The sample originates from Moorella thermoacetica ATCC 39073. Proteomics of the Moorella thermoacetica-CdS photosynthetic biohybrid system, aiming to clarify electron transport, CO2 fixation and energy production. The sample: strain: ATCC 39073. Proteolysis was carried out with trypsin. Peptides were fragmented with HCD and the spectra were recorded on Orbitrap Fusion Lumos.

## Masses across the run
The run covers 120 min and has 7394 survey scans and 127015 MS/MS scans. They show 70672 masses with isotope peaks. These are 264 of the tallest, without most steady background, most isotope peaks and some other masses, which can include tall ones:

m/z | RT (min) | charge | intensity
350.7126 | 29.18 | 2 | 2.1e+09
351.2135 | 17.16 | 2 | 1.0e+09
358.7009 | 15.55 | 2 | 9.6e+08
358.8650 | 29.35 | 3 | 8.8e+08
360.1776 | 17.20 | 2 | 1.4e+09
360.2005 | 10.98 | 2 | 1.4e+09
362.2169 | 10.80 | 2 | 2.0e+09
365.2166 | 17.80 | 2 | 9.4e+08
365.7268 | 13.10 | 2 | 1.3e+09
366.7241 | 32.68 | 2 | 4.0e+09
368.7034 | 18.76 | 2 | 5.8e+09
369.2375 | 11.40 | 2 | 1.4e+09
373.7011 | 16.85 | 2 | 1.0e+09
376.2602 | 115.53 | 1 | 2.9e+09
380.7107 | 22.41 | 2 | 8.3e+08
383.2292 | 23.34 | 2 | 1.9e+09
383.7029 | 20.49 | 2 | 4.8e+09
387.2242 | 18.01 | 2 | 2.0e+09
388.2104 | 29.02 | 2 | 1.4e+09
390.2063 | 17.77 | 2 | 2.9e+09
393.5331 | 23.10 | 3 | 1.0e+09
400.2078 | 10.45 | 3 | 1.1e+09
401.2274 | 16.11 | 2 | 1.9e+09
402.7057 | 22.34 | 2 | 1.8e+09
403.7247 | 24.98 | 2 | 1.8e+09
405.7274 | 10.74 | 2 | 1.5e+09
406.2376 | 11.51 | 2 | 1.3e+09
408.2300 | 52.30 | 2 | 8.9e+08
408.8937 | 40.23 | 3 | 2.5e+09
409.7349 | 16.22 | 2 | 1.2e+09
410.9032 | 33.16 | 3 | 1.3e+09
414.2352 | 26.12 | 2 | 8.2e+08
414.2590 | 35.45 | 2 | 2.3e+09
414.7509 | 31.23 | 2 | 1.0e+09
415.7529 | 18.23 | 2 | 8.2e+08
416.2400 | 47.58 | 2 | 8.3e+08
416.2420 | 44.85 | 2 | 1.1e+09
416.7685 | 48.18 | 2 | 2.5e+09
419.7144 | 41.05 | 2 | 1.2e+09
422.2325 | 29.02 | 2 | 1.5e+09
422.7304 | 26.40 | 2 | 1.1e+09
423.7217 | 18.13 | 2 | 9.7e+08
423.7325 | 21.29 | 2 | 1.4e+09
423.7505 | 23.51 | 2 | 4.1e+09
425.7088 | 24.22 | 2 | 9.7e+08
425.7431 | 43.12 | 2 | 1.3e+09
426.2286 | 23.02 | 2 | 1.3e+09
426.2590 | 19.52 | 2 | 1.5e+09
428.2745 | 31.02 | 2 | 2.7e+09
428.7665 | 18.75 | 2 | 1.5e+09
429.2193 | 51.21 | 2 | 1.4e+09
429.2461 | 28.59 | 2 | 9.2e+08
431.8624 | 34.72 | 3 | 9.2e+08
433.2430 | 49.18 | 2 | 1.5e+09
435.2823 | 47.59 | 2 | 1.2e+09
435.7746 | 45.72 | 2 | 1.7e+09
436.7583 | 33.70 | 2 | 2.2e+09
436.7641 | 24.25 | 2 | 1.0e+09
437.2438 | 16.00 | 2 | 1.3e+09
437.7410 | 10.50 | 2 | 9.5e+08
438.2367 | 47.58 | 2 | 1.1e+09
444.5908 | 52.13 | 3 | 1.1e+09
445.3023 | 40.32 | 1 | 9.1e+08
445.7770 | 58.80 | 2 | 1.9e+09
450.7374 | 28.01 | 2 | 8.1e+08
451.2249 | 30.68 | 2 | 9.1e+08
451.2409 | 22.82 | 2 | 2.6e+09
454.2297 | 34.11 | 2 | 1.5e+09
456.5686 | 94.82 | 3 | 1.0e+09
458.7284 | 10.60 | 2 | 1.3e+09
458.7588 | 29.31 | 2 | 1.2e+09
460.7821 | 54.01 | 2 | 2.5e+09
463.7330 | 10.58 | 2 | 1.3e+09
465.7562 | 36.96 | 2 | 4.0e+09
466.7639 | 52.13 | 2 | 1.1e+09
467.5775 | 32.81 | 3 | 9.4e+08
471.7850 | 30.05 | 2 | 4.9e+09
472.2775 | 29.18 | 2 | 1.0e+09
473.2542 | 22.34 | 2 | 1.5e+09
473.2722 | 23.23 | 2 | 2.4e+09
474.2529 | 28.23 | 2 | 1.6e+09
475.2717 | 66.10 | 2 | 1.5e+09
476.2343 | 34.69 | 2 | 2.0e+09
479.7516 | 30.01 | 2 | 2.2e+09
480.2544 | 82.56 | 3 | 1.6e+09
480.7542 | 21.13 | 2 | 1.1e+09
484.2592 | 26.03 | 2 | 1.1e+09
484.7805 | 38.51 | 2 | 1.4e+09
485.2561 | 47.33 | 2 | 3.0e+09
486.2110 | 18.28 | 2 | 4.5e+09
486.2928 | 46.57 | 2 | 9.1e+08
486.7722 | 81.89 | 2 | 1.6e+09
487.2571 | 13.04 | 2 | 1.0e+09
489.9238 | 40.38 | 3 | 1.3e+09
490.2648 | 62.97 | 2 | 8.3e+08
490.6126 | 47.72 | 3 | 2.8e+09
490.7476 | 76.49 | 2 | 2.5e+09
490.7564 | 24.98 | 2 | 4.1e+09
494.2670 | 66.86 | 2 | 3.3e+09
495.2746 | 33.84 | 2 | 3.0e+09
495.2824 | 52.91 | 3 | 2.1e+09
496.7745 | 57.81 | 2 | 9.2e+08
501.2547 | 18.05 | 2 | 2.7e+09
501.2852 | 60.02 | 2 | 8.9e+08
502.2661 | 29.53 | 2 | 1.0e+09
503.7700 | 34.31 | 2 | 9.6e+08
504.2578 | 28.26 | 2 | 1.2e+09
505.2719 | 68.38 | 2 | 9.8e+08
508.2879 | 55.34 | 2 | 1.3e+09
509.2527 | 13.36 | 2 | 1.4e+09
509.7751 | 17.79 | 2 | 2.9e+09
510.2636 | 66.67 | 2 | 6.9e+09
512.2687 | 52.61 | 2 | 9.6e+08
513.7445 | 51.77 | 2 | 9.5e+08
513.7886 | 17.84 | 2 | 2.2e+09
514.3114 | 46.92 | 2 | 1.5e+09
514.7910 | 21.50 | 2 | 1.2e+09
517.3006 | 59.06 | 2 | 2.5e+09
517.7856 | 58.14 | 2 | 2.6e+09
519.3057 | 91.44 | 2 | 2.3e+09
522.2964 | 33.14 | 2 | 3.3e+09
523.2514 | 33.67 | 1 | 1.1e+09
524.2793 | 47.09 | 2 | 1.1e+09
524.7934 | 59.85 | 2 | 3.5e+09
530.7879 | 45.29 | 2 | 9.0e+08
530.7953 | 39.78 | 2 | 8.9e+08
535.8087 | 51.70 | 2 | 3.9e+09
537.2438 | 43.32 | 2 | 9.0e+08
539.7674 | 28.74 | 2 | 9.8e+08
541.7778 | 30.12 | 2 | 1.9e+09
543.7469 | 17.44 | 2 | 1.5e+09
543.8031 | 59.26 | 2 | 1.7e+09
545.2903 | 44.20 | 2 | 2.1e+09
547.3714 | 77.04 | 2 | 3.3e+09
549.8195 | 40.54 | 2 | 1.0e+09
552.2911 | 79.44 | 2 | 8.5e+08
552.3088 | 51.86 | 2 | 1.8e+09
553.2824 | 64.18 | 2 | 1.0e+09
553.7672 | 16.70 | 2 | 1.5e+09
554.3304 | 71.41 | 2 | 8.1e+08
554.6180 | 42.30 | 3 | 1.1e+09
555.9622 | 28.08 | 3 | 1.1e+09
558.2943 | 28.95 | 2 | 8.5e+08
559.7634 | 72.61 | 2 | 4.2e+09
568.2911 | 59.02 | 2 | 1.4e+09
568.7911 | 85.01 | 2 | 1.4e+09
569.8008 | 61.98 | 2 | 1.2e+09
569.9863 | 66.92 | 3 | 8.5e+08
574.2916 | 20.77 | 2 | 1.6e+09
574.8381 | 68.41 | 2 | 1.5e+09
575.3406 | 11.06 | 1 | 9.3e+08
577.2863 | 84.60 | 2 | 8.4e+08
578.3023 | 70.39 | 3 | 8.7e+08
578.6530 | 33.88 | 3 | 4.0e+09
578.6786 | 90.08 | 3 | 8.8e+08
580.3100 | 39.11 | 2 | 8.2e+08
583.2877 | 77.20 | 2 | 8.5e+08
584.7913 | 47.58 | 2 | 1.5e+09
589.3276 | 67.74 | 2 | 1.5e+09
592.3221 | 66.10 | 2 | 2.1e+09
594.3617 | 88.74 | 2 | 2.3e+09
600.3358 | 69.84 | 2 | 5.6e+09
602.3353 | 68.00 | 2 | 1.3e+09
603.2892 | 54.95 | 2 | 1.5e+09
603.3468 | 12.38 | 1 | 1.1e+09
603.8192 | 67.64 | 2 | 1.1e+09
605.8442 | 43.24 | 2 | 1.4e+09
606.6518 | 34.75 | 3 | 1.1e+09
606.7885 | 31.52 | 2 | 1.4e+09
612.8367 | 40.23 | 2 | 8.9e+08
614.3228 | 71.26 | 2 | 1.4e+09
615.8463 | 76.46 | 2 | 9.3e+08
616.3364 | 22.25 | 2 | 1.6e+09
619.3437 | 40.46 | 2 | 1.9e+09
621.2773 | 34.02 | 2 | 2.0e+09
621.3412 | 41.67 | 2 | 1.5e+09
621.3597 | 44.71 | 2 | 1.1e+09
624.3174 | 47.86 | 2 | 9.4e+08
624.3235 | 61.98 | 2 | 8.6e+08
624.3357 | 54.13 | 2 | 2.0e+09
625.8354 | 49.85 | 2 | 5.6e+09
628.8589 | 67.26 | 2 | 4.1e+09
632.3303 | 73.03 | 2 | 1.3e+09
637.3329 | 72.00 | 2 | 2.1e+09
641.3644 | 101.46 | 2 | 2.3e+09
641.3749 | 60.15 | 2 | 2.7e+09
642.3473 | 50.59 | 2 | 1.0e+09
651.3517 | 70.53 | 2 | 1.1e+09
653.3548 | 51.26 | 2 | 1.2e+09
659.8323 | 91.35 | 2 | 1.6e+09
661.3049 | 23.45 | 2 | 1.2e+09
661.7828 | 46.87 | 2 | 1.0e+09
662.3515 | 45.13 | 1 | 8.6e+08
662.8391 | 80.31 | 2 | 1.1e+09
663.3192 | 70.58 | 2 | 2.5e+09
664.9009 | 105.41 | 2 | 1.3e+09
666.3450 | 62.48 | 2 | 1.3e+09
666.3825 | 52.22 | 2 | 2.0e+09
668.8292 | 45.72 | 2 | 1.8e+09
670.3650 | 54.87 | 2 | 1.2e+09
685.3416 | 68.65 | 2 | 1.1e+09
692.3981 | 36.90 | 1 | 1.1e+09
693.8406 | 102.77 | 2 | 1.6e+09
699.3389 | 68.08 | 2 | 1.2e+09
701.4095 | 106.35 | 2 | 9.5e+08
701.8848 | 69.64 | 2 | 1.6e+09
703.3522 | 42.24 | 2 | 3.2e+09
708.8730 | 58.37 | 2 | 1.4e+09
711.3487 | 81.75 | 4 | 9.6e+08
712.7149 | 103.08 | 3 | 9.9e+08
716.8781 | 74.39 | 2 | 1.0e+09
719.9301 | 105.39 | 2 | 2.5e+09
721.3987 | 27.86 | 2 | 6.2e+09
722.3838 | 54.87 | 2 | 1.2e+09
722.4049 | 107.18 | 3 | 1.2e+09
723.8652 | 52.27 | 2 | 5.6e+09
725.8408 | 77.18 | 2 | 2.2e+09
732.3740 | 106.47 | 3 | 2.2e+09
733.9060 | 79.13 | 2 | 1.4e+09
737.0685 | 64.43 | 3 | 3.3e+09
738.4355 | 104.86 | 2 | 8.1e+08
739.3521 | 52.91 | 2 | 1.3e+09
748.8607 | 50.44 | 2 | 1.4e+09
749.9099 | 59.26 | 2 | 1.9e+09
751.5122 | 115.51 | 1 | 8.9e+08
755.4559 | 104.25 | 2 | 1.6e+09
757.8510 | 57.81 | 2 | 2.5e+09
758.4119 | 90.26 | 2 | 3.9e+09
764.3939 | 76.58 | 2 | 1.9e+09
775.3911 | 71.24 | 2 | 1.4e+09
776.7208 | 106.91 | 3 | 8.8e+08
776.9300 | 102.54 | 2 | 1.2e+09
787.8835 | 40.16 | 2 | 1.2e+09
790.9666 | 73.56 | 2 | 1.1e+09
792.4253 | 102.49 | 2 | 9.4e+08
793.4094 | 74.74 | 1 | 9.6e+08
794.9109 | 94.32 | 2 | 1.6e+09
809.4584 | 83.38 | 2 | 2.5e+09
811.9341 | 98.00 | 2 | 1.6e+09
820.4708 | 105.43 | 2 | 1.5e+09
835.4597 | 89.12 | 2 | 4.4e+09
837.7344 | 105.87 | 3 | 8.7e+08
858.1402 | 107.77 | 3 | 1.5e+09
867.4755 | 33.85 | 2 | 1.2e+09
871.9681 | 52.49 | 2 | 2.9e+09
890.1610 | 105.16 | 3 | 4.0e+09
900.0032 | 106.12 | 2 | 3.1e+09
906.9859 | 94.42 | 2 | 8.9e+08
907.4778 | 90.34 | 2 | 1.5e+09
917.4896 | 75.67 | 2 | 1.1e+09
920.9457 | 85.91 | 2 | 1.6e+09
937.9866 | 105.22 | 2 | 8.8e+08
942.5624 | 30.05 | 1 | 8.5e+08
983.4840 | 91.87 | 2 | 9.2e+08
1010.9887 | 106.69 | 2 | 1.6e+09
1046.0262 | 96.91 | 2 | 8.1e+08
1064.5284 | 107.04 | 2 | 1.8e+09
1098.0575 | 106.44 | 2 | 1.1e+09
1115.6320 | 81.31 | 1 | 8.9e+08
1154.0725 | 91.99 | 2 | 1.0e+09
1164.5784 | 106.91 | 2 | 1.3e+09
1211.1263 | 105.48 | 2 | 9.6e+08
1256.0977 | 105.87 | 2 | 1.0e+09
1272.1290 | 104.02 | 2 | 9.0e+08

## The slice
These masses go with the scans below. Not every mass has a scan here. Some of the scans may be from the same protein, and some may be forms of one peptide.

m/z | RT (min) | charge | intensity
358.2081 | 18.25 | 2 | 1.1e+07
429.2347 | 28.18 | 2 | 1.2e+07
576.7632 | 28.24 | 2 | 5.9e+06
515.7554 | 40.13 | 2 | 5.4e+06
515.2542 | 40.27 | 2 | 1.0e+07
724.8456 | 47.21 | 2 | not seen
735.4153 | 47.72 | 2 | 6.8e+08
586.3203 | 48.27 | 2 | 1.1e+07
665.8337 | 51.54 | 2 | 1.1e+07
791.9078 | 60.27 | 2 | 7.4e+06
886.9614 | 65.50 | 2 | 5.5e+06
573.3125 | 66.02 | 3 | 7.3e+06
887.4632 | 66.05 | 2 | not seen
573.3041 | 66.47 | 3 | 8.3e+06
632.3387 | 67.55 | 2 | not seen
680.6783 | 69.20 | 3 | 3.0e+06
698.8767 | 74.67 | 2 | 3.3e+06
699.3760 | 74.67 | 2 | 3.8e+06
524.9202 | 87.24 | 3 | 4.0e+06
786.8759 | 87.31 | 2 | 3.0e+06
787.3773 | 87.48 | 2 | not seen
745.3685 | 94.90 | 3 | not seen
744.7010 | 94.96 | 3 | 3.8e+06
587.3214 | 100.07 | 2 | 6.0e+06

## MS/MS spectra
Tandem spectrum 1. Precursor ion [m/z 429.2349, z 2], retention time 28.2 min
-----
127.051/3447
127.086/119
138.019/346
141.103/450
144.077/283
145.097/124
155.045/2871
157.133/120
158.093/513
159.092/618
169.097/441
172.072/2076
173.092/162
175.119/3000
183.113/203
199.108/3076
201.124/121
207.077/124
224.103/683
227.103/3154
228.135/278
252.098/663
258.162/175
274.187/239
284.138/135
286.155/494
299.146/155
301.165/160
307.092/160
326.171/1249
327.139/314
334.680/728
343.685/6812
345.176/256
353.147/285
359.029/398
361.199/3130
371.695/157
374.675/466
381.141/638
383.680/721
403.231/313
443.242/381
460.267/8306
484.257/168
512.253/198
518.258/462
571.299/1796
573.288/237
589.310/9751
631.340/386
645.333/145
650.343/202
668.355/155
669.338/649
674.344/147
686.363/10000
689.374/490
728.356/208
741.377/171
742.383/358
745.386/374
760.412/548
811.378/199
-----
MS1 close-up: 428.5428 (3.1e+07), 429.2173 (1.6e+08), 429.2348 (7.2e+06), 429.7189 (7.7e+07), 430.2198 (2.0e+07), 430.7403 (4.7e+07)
Fragment annotation:
175.119 y1
159.092 immonium W
760.412 y6
158.093 y1-NH3
286.155 y2-NH3
689.374 y5
141.103 a2
169.097 b2
573.288 y4-NH3
Likeliest peptide: PAVTWQR
Reliability: 0.90
Source protein: Rad50/SbcC-type AAA domain-containing protein (Moth_0480, Q2RL79)

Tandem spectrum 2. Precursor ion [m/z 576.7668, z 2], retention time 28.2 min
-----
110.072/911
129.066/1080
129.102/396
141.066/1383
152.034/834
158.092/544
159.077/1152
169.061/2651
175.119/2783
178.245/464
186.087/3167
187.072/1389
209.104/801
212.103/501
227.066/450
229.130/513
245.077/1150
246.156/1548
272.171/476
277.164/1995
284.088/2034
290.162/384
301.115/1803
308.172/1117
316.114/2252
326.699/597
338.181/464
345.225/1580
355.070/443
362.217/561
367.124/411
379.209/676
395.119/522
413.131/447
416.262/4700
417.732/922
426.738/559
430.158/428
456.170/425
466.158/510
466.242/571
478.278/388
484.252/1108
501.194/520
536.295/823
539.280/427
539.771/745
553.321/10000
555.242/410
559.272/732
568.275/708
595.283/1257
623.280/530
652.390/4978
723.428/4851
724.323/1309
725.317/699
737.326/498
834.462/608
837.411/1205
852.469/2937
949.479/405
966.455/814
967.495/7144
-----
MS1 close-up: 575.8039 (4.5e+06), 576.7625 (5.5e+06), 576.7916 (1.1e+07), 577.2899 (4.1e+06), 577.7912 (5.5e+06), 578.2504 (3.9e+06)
Fragment annotation:
175.119 y1
169.061 b2-H2O
316.114 b3
187.072 b2
724.323 y5
595.283 y4
837.411 y6
159.077 a2
966.455 y7
466.242 y3
158.092 y1-NH3
338.181 y2
Likeliest peptide: GEELEEQYR
Reliability: 0.90
Source protein: Rad50/SbcC-type AAA domain-containing protein (Moth_0480, Q2RL79)

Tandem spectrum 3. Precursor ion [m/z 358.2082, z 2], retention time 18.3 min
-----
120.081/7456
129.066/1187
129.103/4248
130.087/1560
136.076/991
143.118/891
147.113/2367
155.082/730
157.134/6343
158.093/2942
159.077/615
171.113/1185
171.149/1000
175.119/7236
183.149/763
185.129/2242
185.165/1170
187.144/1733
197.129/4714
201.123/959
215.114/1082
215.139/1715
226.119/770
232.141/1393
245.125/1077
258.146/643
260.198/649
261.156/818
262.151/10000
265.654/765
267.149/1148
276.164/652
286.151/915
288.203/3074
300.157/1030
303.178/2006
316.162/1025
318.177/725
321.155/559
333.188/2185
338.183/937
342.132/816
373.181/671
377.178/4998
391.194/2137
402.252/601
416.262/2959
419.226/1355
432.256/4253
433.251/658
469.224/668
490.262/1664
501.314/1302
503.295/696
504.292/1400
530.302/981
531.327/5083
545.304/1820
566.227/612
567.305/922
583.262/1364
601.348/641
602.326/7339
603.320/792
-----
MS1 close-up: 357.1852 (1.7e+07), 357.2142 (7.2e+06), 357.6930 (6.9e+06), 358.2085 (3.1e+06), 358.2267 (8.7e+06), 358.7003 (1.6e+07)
Fragment annotation:
602.326 y6
175.119 y1
416.262 y4
158.093 y1-NH3
303.178 y3
545.304 y5
232.141 y2
171.113 b2
215.114 y2-NH3
300.157 b3
286.151 y3-NH3
143.118 a2
Likeliest peptide: LGELAGR
Reliability: 0.99
Source protein: Rad50/SbcC-type AAA domain-containing protein (Moth_0480, Q2RL79)

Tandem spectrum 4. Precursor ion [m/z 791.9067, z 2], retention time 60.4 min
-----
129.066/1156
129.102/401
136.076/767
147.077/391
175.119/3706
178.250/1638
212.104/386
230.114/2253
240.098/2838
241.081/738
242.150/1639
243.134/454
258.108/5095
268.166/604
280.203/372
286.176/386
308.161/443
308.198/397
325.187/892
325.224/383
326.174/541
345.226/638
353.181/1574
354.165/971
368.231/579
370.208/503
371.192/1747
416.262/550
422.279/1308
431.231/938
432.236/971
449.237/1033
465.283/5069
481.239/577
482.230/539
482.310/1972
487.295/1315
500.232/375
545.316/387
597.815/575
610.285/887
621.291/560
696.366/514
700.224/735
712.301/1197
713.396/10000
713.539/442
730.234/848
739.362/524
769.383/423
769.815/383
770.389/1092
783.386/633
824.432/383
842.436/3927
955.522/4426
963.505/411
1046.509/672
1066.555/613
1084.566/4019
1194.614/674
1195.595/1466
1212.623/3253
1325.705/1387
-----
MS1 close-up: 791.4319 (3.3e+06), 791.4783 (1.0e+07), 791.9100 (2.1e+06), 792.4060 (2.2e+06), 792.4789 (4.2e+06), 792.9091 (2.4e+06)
Fragment annotation:
713.396 y7
258.108 b2
955.522 y9
1084.566 y10
842.436 y8
175.119 y1
1212.623 y11
240.098 b2-H2O
230.114 a2
371.192 b3
242.150 internal-QI
353.181 b3-H2O
1195.595 y11-NH3
1325.705 y12
487.295 y5
129.066 internal-AG
354.165 b3-NH3
610.285 b5-H2O
241.081 b2-NH3
1194.614 y11-H2O
345.226 y3
1066.555 y10-H2O
481.239 b4-H2O
597.815 y11-H2O++
416.262 y4
482.230 b4-NH3
696.366 y7-NH3
370.208 internal-QIQ
243.134 internal-EL
824.432 y8-H2O
Likeliest peptide: EQIQELEPEAAGLR
Reliability: 0.99
Source protein: Rad50/SbcC-type AAA domain-containing protein (Moth_0480, Q2RL79)

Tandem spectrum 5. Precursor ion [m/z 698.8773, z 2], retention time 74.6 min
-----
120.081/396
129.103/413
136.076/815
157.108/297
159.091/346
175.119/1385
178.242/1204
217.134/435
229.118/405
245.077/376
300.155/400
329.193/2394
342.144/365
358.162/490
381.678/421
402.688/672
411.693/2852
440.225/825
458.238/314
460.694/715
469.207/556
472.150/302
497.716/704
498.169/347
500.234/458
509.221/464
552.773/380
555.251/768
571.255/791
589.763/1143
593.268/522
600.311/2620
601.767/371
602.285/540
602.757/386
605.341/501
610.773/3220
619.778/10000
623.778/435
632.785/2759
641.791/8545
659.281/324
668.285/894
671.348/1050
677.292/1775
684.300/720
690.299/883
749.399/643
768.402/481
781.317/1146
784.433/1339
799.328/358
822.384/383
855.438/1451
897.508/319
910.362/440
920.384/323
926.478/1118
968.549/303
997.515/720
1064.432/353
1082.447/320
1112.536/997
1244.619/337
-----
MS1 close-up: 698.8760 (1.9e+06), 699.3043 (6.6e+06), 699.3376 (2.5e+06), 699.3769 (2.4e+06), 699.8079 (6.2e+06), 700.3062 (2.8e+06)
Fragment annotation:
600.311 y8
784.433 y10
671.348 y9
358.162 b3
500.234 b5
129.103 y1-H2O
245.077 b2
897.508 y11
968.549 y12
Likeliest peptide: EDLAAILAPGGGGAGK
Reliability: 0.90
Source protein: Rad50/SbcC-type AAA domain-containing protein (Moth_0480, Q2RL79)

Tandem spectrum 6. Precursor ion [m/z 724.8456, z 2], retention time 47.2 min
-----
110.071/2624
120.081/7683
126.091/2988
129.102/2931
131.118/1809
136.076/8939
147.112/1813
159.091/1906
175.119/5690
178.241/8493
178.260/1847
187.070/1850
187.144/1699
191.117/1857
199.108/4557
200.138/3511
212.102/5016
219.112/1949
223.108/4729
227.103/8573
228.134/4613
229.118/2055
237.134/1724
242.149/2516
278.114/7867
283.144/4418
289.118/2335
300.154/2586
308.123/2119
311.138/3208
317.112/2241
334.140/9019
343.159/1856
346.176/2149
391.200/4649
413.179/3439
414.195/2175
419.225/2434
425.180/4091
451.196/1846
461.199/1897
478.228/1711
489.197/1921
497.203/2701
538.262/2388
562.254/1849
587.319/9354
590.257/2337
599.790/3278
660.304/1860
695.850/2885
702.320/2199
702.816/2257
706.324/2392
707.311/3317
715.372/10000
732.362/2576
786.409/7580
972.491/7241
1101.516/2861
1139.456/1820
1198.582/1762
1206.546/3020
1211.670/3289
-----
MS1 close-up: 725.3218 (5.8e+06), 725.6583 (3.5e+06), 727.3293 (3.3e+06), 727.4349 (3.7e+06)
Fragment annotation:
715.372 y9
587.319 y7
136.076 immonium Y
786.409 y10
972.491 y11
223.108 a2
413.179 internal-PEW
599.790 y13++
129.102 y1-H2O
1101.516 y12
419.225 y5
159.091 immonium W
147.112 y1
1198.582 y13
478.228 y11-NH3++
Likeliest peptide: SYPEWAGAPAGSAGK
Reliability: 0.99
Source protein: Rad50/SbcC-type AAA domain-containing protein (Moth_0480, Q2RL79)

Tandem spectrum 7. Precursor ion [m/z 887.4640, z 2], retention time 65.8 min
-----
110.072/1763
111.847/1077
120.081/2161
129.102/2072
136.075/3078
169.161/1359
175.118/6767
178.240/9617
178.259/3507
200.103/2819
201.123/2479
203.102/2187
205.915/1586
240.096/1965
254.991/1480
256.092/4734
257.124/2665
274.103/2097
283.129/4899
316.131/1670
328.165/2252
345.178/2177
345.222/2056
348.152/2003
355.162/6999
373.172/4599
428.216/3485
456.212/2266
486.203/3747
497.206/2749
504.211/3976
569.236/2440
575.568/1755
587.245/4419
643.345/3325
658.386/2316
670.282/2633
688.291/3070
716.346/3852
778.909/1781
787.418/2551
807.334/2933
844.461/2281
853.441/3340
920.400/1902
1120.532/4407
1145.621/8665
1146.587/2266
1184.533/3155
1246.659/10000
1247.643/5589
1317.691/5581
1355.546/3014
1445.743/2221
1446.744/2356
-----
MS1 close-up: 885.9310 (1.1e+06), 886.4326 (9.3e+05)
Fragment annotation:
1246.659 y12
1145.621 y11
175.118 y1
1317.691 y13
200.103 b2
787.418 y7
1446.744 y14 13C
658.386 y6
456.212 b4
328.165 b3
1445.743 y14
345.222 y3
778.909 y15-NH3++
Likeliest peptide: AQQQATGSTIEELAAVR via the M+1 peak
Reliability: 0.99
Source protein: Rad50/SbcC-type AAA domain-containing protein (Moth_0480, Q2RL79)

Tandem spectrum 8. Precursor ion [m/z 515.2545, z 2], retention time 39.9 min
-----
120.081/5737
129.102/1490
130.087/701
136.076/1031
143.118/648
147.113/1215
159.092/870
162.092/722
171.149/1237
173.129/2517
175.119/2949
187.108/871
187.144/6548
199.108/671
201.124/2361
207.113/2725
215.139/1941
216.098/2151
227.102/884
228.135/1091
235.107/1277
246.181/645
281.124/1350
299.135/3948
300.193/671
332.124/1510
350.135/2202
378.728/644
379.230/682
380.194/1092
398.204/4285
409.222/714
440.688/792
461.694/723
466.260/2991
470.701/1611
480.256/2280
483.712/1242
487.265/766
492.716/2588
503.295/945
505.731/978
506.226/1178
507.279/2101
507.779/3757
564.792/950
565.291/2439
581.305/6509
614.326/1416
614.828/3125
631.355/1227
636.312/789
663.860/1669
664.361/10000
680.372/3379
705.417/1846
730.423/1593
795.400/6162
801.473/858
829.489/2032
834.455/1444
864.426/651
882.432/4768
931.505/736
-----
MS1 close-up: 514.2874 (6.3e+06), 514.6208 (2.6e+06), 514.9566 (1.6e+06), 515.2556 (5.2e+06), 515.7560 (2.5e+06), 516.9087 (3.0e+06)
Fragment annotation:
581.305 y5
795.400 y7
120.081 immonium F
882.432 y8
398.204 y7++
680.372 y6
175.119 y1
207.113 a2
480.256 y4
350.135 b3
332.124 b3-H2O
235.107 b2
136.076 immonium Y
409.222 y3
864.426 y8-H2O
Likeliest peptide: FSDVTAAYR
Reliability: 0.99
Source protein: Rad50/SbcC-type AAA domain-containing protein (Moth_0480, Q2RL79)

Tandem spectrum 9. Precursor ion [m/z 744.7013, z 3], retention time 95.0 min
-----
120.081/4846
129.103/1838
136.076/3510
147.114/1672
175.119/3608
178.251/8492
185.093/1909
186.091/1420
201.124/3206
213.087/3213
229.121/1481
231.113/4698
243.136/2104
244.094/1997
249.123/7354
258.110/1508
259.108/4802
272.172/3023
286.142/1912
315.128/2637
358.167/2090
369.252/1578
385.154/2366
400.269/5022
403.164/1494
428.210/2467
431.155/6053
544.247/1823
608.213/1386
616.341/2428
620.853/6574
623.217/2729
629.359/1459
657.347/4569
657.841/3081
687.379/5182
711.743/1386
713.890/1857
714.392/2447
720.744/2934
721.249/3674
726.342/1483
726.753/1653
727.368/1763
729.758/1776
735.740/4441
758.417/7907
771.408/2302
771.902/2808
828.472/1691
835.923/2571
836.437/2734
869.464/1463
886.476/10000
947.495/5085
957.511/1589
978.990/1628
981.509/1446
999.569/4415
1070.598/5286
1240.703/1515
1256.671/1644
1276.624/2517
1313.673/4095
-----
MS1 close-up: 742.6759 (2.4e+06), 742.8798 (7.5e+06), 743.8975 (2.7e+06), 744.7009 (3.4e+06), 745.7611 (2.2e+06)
Fragment annotation:
886.476 y8
758.417 y7
249.123 a2
431.155 b4-H2O
1070.598 y10
687.379 y6
400.269 y3
120.081 immonium F
259.108 b2-H2O
657.347 y13++
999.569 y9
1313.673 y13
175.119 y1
201.124 internal-DL-CO
272.172 y2
315.128 internal-GGEA
835.923 y16++
714.392 y14++ 13C
616.341 y5
771.408 y15++
243.136 internal-LE
244.094 internal-GGE
286.142 internal-GDL
713.890 y14++
544.247 b5-H2O
1256.671 y12
258.110 internal-GEA
229.121 internal-DL
869.464 y8-NH3
Likeliest peptide: EFGDLEDLGGEAIQAATDKPR
Reliability: 0.99
Source protein: Rad50/SbcC-type AAA domain-containing protein (Moth_0480, Q2RL79)

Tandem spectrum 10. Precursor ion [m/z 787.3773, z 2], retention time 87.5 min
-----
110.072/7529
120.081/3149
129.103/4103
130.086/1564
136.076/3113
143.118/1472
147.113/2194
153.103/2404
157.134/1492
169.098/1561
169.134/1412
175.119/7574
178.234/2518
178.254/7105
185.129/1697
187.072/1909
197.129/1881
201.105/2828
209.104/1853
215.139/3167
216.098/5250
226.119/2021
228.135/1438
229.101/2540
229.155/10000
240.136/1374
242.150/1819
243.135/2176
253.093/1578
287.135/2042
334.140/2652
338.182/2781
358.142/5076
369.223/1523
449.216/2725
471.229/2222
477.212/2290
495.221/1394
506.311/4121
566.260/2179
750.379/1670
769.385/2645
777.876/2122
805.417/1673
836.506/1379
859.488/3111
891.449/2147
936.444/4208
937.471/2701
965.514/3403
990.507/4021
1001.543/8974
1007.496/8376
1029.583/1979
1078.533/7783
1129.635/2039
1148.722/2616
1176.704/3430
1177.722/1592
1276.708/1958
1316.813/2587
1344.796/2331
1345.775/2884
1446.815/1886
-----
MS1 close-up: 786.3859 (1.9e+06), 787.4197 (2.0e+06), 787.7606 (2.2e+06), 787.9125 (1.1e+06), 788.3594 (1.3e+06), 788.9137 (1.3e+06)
Fragment annotation:
1007.496 y8
1078.533 y9
175.119 y1
110.072 immonium H
506.311 y4
215.139 a2
120.081 immonium F
477.212 b4-H2O
566.260 b5
243.135 b2
777.876 precursor-H2O++
750.379 y6
495.221 b4
Likeliest peptide: ELDHAAWEDFLAR via the M+1 peak
Reliability: 0.99
Source protein: Rad50/SbcC-type AAA domain-containing protein (Moth_0480, Q2RL79)

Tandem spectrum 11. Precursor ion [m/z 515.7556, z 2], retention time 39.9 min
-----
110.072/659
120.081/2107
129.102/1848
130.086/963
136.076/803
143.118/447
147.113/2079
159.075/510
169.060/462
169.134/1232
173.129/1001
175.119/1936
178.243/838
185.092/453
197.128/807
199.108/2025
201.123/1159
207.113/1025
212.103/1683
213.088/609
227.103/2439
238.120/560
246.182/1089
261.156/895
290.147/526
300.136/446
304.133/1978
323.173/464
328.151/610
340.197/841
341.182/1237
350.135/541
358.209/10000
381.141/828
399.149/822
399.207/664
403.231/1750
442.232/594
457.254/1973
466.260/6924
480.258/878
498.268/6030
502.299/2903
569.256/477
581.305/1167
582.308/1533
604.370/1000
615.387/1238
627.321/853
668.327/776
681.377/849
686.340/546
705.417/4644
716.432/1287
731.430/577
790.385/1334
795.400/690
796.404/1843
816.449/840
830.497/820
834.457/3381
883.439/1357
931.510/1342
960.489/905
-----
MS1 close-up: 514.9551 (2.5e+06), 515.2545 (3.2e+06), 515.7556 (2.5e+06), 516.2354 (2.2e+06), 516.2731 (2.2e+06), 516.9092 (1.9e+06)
Fragment annotation:
120.081 immonium F
175.119 y1
796.404 y7 13C
582.308 y5 13C
581.305 y5
207.113 a2
480.258 y4
136.076 immonium Y
795.400 y7
350.135 b3
Likeliest peptide: FSDVTAAYR via the M+1 peak
Reliability: 0.80
Competing matches: none of these (0.20)
Source protein: Rad50/SbcC-type AAA domain-containing protein (Moth_0480, Q2RL79), if the peptide is right

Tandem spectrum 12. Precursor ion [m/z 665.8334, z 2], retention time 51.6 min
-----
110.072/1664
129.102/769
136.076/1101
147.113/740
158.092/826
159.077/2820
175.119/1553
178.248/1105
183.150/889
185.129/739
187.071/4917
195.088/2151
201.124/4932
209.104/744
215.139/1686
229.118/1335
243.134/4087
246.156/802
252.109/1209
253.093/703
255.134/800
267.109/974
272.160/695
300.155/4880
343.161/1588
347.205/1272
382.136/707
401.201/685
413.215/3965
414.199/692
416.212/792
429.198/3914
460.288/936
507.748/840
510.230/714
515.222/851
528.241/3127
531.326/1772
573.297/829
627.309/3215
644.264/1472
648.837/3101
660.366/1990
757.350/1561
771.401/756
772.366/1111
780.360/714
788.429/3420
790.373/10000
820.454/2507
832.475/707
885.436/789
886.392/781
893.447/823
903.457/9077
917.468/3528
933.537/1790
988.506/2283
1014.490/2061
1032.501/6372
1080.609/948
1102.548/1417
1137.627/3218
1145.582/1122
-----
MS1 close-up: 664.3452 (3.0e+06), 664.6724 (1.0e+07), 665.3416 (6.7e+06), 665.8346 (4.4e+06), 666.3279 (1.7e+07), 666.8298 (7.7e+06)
Fragment annotation:
201.124 a2
917.468 y8
788.429 y7
988.506 y9
660.366 y6
531.326 y5
343.161 b3
175.119 y1
1102.548 y10
229.118 b2
347.205 y3
460.288 y4
158.092 y1-NH3
246.156 y2
771.401 y7-NH3
414.199 b4
Likeliest peptide: DLNAEQEALTAR
Reliability: 0.99
Source protein: Rad50/SbcC-type AAA domain-containing protein (Moth_0480, Q2RL79)

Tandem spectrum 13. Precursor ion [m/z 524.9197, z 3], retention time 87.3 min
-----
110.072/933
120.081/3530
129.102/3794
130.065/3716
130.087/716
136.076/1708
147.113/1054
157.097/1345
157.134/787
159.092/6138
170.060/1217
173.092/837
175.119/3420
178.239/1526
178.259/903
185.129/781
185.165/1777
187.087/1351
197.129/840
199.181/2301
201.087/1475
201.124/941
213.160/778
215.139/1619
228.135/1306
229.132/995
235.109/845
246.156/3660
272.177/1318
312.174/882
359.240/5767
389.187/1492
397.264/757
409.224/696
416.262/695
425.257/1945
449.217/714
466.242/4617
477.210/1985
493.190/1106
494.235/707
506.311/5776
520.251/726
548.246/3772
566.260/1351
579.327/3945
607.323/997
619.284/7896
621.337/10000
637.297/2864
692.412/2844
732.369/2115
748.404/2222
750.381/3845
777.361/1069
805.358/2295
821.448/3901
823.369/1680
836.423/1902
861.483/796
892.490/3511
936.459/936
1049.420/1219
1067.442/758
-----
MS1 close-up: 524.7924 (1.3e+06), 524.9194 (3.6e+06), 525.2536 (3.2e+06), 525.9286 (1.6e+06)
Fragment annotation:
621.337 y5
619.284 b6-H2O
159.092 immonium W
506.311 y4
359.240 y3
750.381 y6
548.246 b5-H2O
246.156 y2
120.081 immonium F
175.119 y1
637.297 b6
805.358 b7-H2O
732.369 y6-H2O
477.210 b4-H2O
823.369 b7
215.139 a2
566.260 b5
1049.420 b9-H2O
229.132 y2-NH3
936.459 y7
110.072 immonium H
157.134 internal-LA-CO
185.129 internal-LA
1067.442 b9
Likeliest peptide: ELDHAAWEDFLAR
Reliability: 0.99
Source protein: Rad50/SbcC-type AAA domain-containing protein (Moth_0480, Q2RL79)
Probable co-eluting peptide: GVAELLGFSR (2+), giving b2 157.097, b3 228.135, y4 466.242, y5 579.327, y6 692.412, y7 821.448, y8 892.490

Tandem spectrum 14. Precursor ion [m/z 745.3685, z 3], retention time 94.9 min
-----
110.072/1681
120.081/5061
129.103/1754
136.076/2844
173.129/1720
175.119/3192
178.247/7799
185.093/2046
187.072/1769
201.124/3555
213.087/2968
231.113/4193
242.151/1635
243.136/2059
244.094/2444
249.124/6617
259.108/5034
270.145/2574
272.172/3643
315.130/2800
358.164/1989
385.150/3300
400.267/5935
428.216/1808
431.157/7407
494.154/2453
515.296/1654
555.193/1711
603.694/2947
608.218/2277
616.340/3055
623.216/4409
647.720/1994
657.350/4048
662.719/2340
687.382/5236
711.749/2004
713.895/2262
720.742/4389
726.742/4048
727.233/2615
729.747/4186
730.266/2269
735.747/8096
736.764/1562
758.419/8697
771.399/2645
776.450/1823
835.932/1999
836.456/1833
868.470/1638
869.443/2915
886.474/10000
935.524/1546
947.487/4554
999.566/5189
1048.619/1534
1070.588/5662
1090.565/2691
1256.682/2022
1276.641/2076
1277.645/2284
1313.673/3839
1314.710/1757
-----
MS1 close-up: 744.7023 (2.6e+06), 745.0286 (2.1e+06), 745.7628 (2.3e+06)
Fragment annotation:
886.474 y8
758.419 y7
431.157 b4-H2O
249.124 a2
400.267 y3
1070.588 y10
687.382 y6
999.566 y9
120.081 immonium F
259.108 b2-H2O
657.350 y13++
1313.673 y13
272.172 y2
175.119 y1
616.340 y5
869.443 y8-NH3
315.130 internal-GGEA
771.399 y15++
244.094 internal-GGE
713.895 y14++
243.136 internal-LE
1256.682 y12
835.932 y16++
358.164 internal-DLE
187.072 internal-GE
515.296 y4
868.470 y8-H2O
242.151 internal-IQ
Likeliest peptide: EFGDLEDLGGEAIQAATDKPR via the M+2 peak
Reliability: 0.99
Source protein: Rad50/SbcC-type AAA domain-containing protein (Moth_0480, Q2RL79)

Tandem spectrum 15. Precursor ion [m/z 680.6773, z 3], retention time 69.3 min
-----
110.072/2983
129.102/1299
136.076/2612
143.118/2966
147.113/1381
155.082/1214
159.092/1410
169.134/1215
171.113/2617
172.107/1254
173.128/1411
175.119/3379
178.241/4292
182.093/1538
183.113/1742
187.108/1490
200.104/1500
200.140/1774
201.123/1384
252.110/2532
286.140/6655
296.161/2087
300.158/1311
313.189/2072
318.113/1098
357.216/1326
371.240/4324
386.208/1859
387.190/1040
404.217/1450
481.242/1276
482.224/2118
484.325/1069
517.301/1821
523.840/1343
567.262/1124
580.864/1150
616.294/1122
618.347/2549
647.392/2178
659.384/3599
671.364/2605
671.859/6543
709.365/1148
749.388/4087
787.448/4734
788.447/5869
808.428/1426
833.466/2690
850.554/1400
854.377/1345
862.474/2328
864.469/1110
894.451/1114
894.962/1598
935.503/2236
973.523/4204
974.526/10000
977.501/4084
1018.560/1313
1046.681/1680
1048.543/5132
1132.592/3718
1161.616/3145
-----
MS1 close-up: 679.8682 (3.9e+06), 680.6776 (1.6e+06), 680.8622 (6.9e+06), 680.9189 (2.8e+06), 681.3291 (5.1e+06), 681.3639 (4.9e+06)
Fragment annotation:
175.119 y1
110.072 immonium H
136.076 immonium Y
252.110 b2
935.503 y9
854.377 b7
894.451 y16++
864.469 y8
Likeliest peptide: HNPVYNEHLASLLGMTSR via the M+1 peak
Reliability: 0.45
Competing matches: none of these (0.55)
Source protein: Rad50/SbcC-type AAA domain-containing protein (Moth_0480, Q2RL79), if the peptide is right

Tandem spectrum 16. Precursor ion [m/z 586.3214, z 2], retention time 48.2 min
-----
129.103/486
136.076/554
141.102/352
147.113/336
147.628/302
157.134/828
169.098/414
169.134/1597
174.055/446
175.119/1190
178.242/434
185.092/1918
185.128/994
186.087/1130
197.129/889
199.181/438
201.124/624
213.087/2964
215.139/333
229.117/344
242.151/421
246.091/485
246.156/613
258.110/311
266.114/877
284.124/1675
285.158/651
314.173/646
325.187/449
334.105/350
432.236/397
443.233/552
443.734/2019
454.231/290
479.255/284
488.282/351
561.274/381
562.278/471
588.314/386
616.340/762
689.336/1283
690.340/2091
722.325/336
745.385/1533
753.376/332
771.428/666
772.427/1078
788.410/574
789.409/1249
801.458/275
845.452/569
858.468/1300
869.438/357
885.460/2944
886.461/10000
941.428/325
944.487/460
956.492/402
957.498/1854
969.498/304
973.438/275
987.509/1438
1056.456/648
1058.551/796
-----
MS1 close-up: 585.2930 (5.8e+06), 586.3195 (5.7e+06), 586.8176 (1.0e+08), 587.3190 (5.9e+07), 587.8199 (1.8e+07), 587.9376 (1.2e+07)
Fragment annotation:
745.385 y6
987.509 y8
858.468 y7
175.119 y1
185.128 b2
157.134 a2
1058.551 y9
616.340 y5
314.173 b3
246.156 y2
488.282 y4
969.498 y8-H2O
Likeliest peptide: LAELEQEIAR
Reliability: 0.99
Source protein: Rad50/SbcC-type AAA domain-containing protein (Moth_0480, Q2RL79)
Probable co-eluting peptide: DPAPVQEWAR (2+), giving b2 213.087, b3 284.124, y3 432.236, y4 561.274, y5 689.336, y6 788.410, y7 885.460, y8 956.492

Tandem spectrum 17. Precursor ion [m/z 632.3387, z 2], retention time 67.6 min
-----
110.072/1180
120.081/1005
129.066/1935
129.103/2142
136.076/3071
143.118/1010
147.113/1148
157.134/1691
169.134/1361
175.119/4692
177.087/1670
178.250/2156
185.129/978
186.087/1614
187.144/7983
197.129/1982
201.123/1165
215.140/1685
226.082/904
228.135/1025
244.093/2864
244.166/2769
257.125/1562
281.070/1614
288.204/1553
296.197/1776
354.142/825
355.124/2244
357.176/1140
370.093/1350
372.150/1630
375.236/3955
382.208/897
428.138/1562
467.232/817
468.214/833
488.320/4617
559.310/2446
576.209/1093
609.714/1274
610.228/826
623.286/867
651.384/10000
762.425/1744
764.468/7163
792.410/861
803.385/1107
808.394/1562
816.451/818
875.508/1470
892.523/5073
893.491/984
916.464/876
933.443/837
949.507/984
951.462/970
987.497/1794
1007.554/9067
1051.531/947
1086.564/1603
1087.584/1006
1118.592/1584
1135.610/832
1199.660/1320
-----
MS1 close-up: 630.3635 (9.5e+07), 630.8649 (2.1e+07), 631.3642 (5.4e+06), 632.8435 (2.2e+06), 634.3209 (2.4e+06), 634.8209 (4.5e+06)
Fragment annotation:
651.384 y5
1007.554 y8
764.468 y6
892.523 y7
175.119 y1
488.320 y4
375.236 y3
136.076 immonium Y
244.093 internal-QD
559.310 y9-H2O++
355.124 b4-NH3
129.066 b2
372.150 b4
1118.592 y9-NH3
257.125 b3
288.204 y2
875.508 y7-NH3
201.123 internal-LS
357.176 internal-DQL
1135.610 y9
354.142 b4-H2O
Likeliest peptide: GAQDQLYLSLR
Reliability: 0.99
Source protein: Rad50/SbcC-type AAA domain-containing protein (Moth_0480, Q2RL79)

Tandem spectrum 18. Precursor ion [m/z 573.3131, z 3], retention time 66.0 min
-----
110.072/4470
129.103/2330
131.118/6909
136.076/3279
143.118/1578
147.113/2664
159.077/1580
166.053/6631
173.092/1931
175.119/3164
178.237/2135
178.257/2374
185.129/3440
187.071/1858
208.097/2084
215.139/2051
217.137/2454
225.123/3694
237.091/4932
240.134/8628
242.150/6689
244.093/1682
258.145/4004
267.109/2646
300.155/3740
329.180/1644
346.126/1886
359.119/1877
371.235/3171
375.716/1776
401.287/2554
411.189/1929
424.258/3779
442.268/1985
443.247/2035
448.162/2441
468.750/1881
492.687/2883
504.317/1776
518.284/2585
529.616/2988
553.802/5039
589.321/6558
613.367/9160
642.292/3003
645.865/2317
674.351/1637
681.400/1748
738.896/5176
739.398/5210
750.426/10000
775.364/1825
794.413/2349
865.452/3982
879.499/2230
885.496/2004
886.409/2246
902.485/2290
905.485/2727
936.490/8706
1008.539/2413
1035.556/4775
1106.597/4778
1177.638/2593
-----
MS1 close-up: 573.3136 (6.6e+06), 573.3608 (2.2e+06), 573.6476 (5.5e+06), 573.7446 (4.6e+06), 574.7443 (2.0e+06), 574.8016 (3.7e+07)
Fragment annotation:
750.426 y6
613.367 y5
936.490 y8
242.150 b2
589.321 y11++
739.398 y14++ 13C
738.896 y14++
553.802 y10++
1106.597 y10
1035.556 y9
110.072 immonium H
865.452 y7
300.155 internal-GEL
225.123 b2-NH3
185.129 internal-LA
175.119 y1
1177.638 y11
518.284 y9++
401.287 y3
794.413 y15-NH3++
645.865 y12++
411.189 b4-NH3
468.750 y8++
187.071 internal-GE
375.716 y6++
159.077 internal-GE-CO
Likeliest peptide: LQGELAAVADHPDILR
Reliability: 0.99
Source protein: Rad50/SbcC-type AAA domain-containing protein (Moth_0480, Q2RL79)
Probable co-eluting peptide: HEVEFPFLK (2+), giving y1 147.113, b2 267.109, y4 504.317, b5 642.292, y7 879.499, b7 886.409, y8 1008.539

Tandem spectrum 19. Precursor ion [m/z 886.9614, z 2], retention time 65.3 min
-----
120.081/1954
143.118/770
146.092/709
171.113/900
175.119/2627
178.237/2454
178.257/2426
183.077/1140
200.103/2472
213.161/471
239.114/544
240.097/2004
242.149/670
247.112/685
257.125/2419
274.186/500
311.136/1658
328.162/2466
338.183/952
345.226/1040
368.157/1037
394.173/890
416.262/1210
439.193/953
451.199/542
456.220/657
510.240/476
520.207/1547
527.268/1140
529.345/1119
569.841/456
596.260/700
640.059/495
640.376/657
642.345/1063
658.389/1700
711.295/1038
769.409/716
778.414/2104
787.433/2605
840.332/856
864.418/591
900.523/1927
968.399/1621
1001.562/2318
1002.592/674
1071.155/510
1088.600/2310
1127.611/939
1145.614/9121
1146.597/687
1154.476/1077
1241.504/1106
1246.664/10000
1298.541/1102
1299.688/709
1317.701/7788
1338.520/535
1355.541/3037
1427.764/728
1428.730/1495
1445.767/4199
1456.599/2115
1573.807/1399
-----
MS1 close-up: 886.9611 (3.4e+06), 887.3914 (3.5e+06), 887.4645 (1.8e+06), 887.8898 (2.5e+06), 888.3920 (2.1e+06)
Fragment annotation:
1246.664 y12
1145.614 y11
1317.701 y13
1445.767 y14
175.119 y1
787.433 y7
200.103 b2
328.162 b3
257.125 internal-QQ
1001.562 y9
1088.600 y10
778.414 y15-H2O++
900.523 y8
658.389 y6
311.136 b3-NH3
1428.730 y14-NH3
1573.807 y15
416.262 y4
183.077 b2-NH3
529.345 y5
345.226 y3
439.193 b4-NH3
1127.611 y11-H2O
1299.688 y13-H2O
242.149 internal-AAV
456.220 b4
640.376 y6-H2O
274.186 y2
Likeliest peptide: AQQQATGSTIEELAAVR
Reliability: 0.99
Source protein: Rad50/SbcC-type AAA domain-containing protein (Moth_0480, Q2RL79)
Probable co-eluting peptide: VAFTGGSWQEDEEYR (2+), giving b2 171.113, y2 338.183, y5 711.295, y6 840.332, y7 968.399, y8 1154.476, y9 1241.504, y11 1355.541, y12 1456.599

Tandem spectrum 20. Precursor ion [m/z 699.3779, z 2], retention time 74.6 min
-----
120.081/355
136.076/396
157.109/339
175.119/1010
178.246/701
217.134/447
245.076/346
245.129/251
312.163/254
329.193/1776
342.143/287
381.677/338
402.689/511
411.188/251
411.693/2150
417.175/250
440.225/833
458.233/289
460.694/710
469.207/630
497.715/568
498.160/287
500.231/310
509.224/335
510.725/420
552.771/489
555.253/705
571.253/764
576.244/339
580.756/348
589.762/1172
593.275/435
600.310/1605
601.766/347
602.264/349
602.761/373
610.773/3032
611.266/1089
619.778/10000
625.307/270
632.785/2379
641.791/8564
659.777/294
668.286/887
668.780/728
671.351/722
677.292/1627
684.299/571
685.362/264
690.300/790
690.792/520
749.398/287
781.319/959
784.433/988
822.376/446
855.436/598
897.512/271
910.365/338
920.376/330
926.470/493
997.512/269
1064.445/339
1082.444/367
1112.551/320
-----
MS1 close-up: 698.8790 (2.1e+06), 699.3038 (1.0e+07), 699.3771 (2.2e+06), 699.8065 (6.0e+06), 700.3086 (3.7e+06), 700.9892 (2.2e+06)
Fragment annotation:
600.310 y8
784.433 y10
671.351 y9
245.076 b2
500.231 b5
897.512 y11
411.188 b4-H2O
Likeliest peptide: EDLAAILAPGGGGAGK via the M+1 peak
Reliability: 0.55
Competing matches: none of these (0.45)
Source protein: Rad50/SbcC-type AAA domain-containing protein (Moth_0480, Q2RL79), if the peptide is right

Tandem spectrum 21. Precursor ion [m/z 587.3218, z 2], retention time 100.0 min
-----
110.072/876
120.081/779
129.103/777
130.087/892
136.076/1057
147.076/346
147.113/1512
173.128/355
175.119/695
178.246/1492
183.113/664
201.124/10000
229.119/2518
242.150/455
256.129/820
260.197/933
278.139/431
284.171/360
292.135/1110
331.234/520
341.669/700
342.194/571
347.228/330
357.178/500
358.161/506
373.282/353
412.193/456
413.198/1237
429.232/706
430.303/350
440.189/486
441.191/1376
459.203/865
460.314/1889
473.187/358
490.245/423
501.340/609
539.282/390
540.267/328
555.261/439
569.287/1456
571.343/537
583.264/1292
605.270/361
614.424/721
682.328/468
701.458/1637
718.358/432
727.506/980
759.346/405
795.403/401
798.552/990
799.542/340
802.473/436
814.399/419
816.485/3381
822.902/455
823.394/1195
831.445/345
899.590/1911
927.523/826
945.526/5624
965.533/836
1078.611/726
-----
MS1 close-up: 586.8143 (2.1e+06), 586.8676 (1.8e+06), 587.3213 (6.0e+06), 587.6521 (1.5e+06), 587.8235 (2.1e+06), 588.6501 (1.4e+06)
Fragment annotation:
201.124 a2
945.526 y8
816.485 y7
229.119 b2
460.314 y4
701.458 y6
147.113 y1
260.197 y2
130.087 y1-NH3
927.523 y8-H2O
129.103 y1-H2O
571.343 y5-NH3
358.161 b3
357.178 internal-DLQ
242.150 internal-LQ
473.187 b4
373.282 y3
Likeliest peptide: DLEDLQSLLK
Reliability: 0.99
Source protein: Rad50/SbcC-type AAA domain-containing protein (Moth_0480, Q2RL79)
Probable co-eluting peptide: SSVTALLAVALK (2+), giving y3 331.234, y4 430.303, y5 501.340, y6 614.424, y7 727.506, y8 798.552, y9 899.590

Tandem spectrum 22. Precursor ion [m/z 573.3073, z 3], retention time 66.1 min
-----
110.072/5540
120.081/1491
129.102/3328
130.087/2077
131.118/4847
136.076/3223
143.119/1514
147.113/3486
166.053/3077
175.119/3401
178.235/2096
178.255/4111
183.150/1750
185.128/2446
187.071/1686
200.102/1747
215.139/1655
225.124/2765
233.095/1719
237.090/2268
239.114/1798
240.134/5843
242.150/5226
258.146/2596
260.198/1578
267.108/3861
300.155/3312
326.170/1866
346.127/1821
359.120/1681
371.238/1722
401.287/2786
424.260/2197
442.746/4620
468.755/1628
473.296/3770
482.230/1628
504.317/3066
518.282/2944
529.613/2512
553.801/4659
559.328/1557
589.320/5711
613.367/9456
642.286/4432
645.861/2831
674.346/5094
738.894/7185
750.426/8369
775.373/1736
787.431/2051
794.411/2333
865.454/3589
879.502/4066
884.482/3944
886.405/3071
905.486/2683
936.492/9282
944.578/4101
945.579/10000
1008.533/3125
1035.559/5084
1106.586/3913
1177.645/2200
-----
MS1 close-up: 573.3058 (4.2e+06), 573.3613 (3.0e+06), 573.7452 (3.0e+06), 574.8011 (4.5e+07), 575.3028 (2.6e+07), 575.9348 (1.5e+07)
The same precursor as scan 18 and at about the same time. The peaks in common include scan 18's y8, y9, y9++, y10, y10++, y11++, y12++ and y14++.
Fragment annotation:
613.367 y5
936.492 y8
750.426 y6
738.894 y14++
589.320 y11++
110.072 immonium H
242.150 b2
1035.559 y9
553.801 y10++
1106.586 y10
865.454 y7
175.119 y1
300.155 internal-GEL
518.282 y9++
645.861 y12++
401.287 y3
225.124 b2-NH3
185.128 internal-LA
794.411 y15-NH3++
326.170 internal-PDI
187.071 internal-GE
Likeliest peptide: LQGELAAVADHPDILR
Reliability: 0.90
Source protein: Rad50/SbcC-type AAA domain-containing protein (Moth_0480, Q2RL79)

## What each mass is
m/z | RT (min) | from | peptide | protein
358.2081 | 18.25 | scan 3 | LGELAGR | Rad50/SbcC-type AAA domain-containing protein (Q2RL79)
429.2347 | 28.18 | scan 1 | PAVTWQR | Rad50/SbcC-type AAA domain-containing protein (Q2RL79)
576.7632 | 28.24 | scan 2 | GEELEEQYR | Rad50/SbcC-type AAA domain-containing protein (Q2RL79)
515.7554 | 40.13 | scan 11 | FSDVTAAYR via the M+1 peak (uncertain) | Rad50/SbcC-type AAA domain-containing protein (Q2RL79), if the peptide is right
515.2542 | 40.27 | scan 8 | FSDVTAAYR | Rad50/SbcC-type AAA domain-containing protein (Q2RL79)
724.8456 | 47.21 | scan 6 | SYPEWAGAPAGSAGK | Rad50/SbcC-type AAA domain-containing protein (Q2RL79)
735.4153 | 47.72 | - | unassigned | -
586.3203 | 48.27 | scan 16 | LAELEQEIAR | Rad50/SbcC-type AAA domain-containing protein (Q2RL79)
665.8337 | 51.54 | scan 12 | DLNAEQEALTAR | Rad50/SbcC-type AAA domain-containing protein (Q2RL79)
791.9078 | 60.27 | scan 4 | EQIQELEPEAAGLR | Rad50/SbcC-type AAA domain-containing protein (Q2RL79)
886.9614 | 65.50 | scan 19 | AQQQATGSTIEELAAVR | Rad50/SbcC-type AAA domain-containing protein (Q2RL79)
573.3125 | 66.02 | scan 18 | LQGELAAVADHPDILR | Rad50/SbcC-type AAA domain-containing protein (Q2RL79)
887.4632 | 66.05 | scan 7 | AQQQATGSTIEELAAVR via the M+1 peak | Rad50/SbcC-type AAA domain-containing protein (Q2RL79)
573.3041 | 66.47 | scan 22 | LQGELAAVADHPDILR | Rad50/SbcC-type AAA domain-containing protein (Q2RL79)
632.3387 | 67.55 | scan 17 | GAQDQLYLSLR | Rad50/SbcC-type AAA domain-containing protein (Q2RL79)
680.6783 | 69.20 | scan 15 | HNPVYNEHLASLLGMTSR via the M+1 peak (only a guess) | Rad50/SbcC-type AAA domain-containing protein (Q2RL79), if the peptide is right
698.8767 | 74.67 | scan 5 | EDLAAILAPGGGGAGK | Rad50/SbcC-type AAA domain-containing protein (Q2RL79)
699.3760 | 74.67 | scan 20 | EDLAAILAPGGGGAGK via the M+1 peak (uncertain) | Rad50/SbcC-type AAA domain-containing protein (Q2RL79), if the peptide is right
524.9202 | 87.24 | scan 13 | ELDHAAWEDFLAR | Rad50/SbcC-type AAA domain-containing protein (Q2RL79)
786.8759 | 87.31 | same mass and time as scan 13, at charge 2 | ELDHAAWEDFLAR | Rad50/SbcC-type AAA domain-containing protein (Q2RL79)
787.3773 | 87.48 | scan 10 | ELDHAAWEDFLAR via the M+1 peak | Rad50/SbcC-type AAA domain-containing protein (Q2RL79)
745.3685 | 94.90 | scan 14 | EFGDLEDLGGEAIQAATDKPR via the M+2 peak | Rad50/SbcC-type AAA domain-containing protein (Q2RL79)
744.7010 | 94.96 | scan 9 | EFGDLEDLGGEAIQAATDKPR | Rad50/SbcC-type AAA domain-containing protein (Q2RL79)
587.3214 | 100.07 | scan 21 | DLEDLQSLLK | Rad50/SbcC-type AAA domain-containing protein (Q2RL79)

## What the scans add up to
- Scans 1, 2, 3, 4, 5, 6, 7, 8, 9, 10, 12, 13, 14, 16, 17, 18, 19, 21 and 22: 15 peptides of Rad50/SbcC-type AAA domain-containing protein (Moth_0480, Q2RL79). These scans cover residues 2-8, 222-238, 309-323, 327-336, 350-387, 517-537, 703-711, 780-792, 864-870, 883-912, 983-991 and 1119-1129 of its 1194 residues. Scans 11, 15 and 20 may belong here too.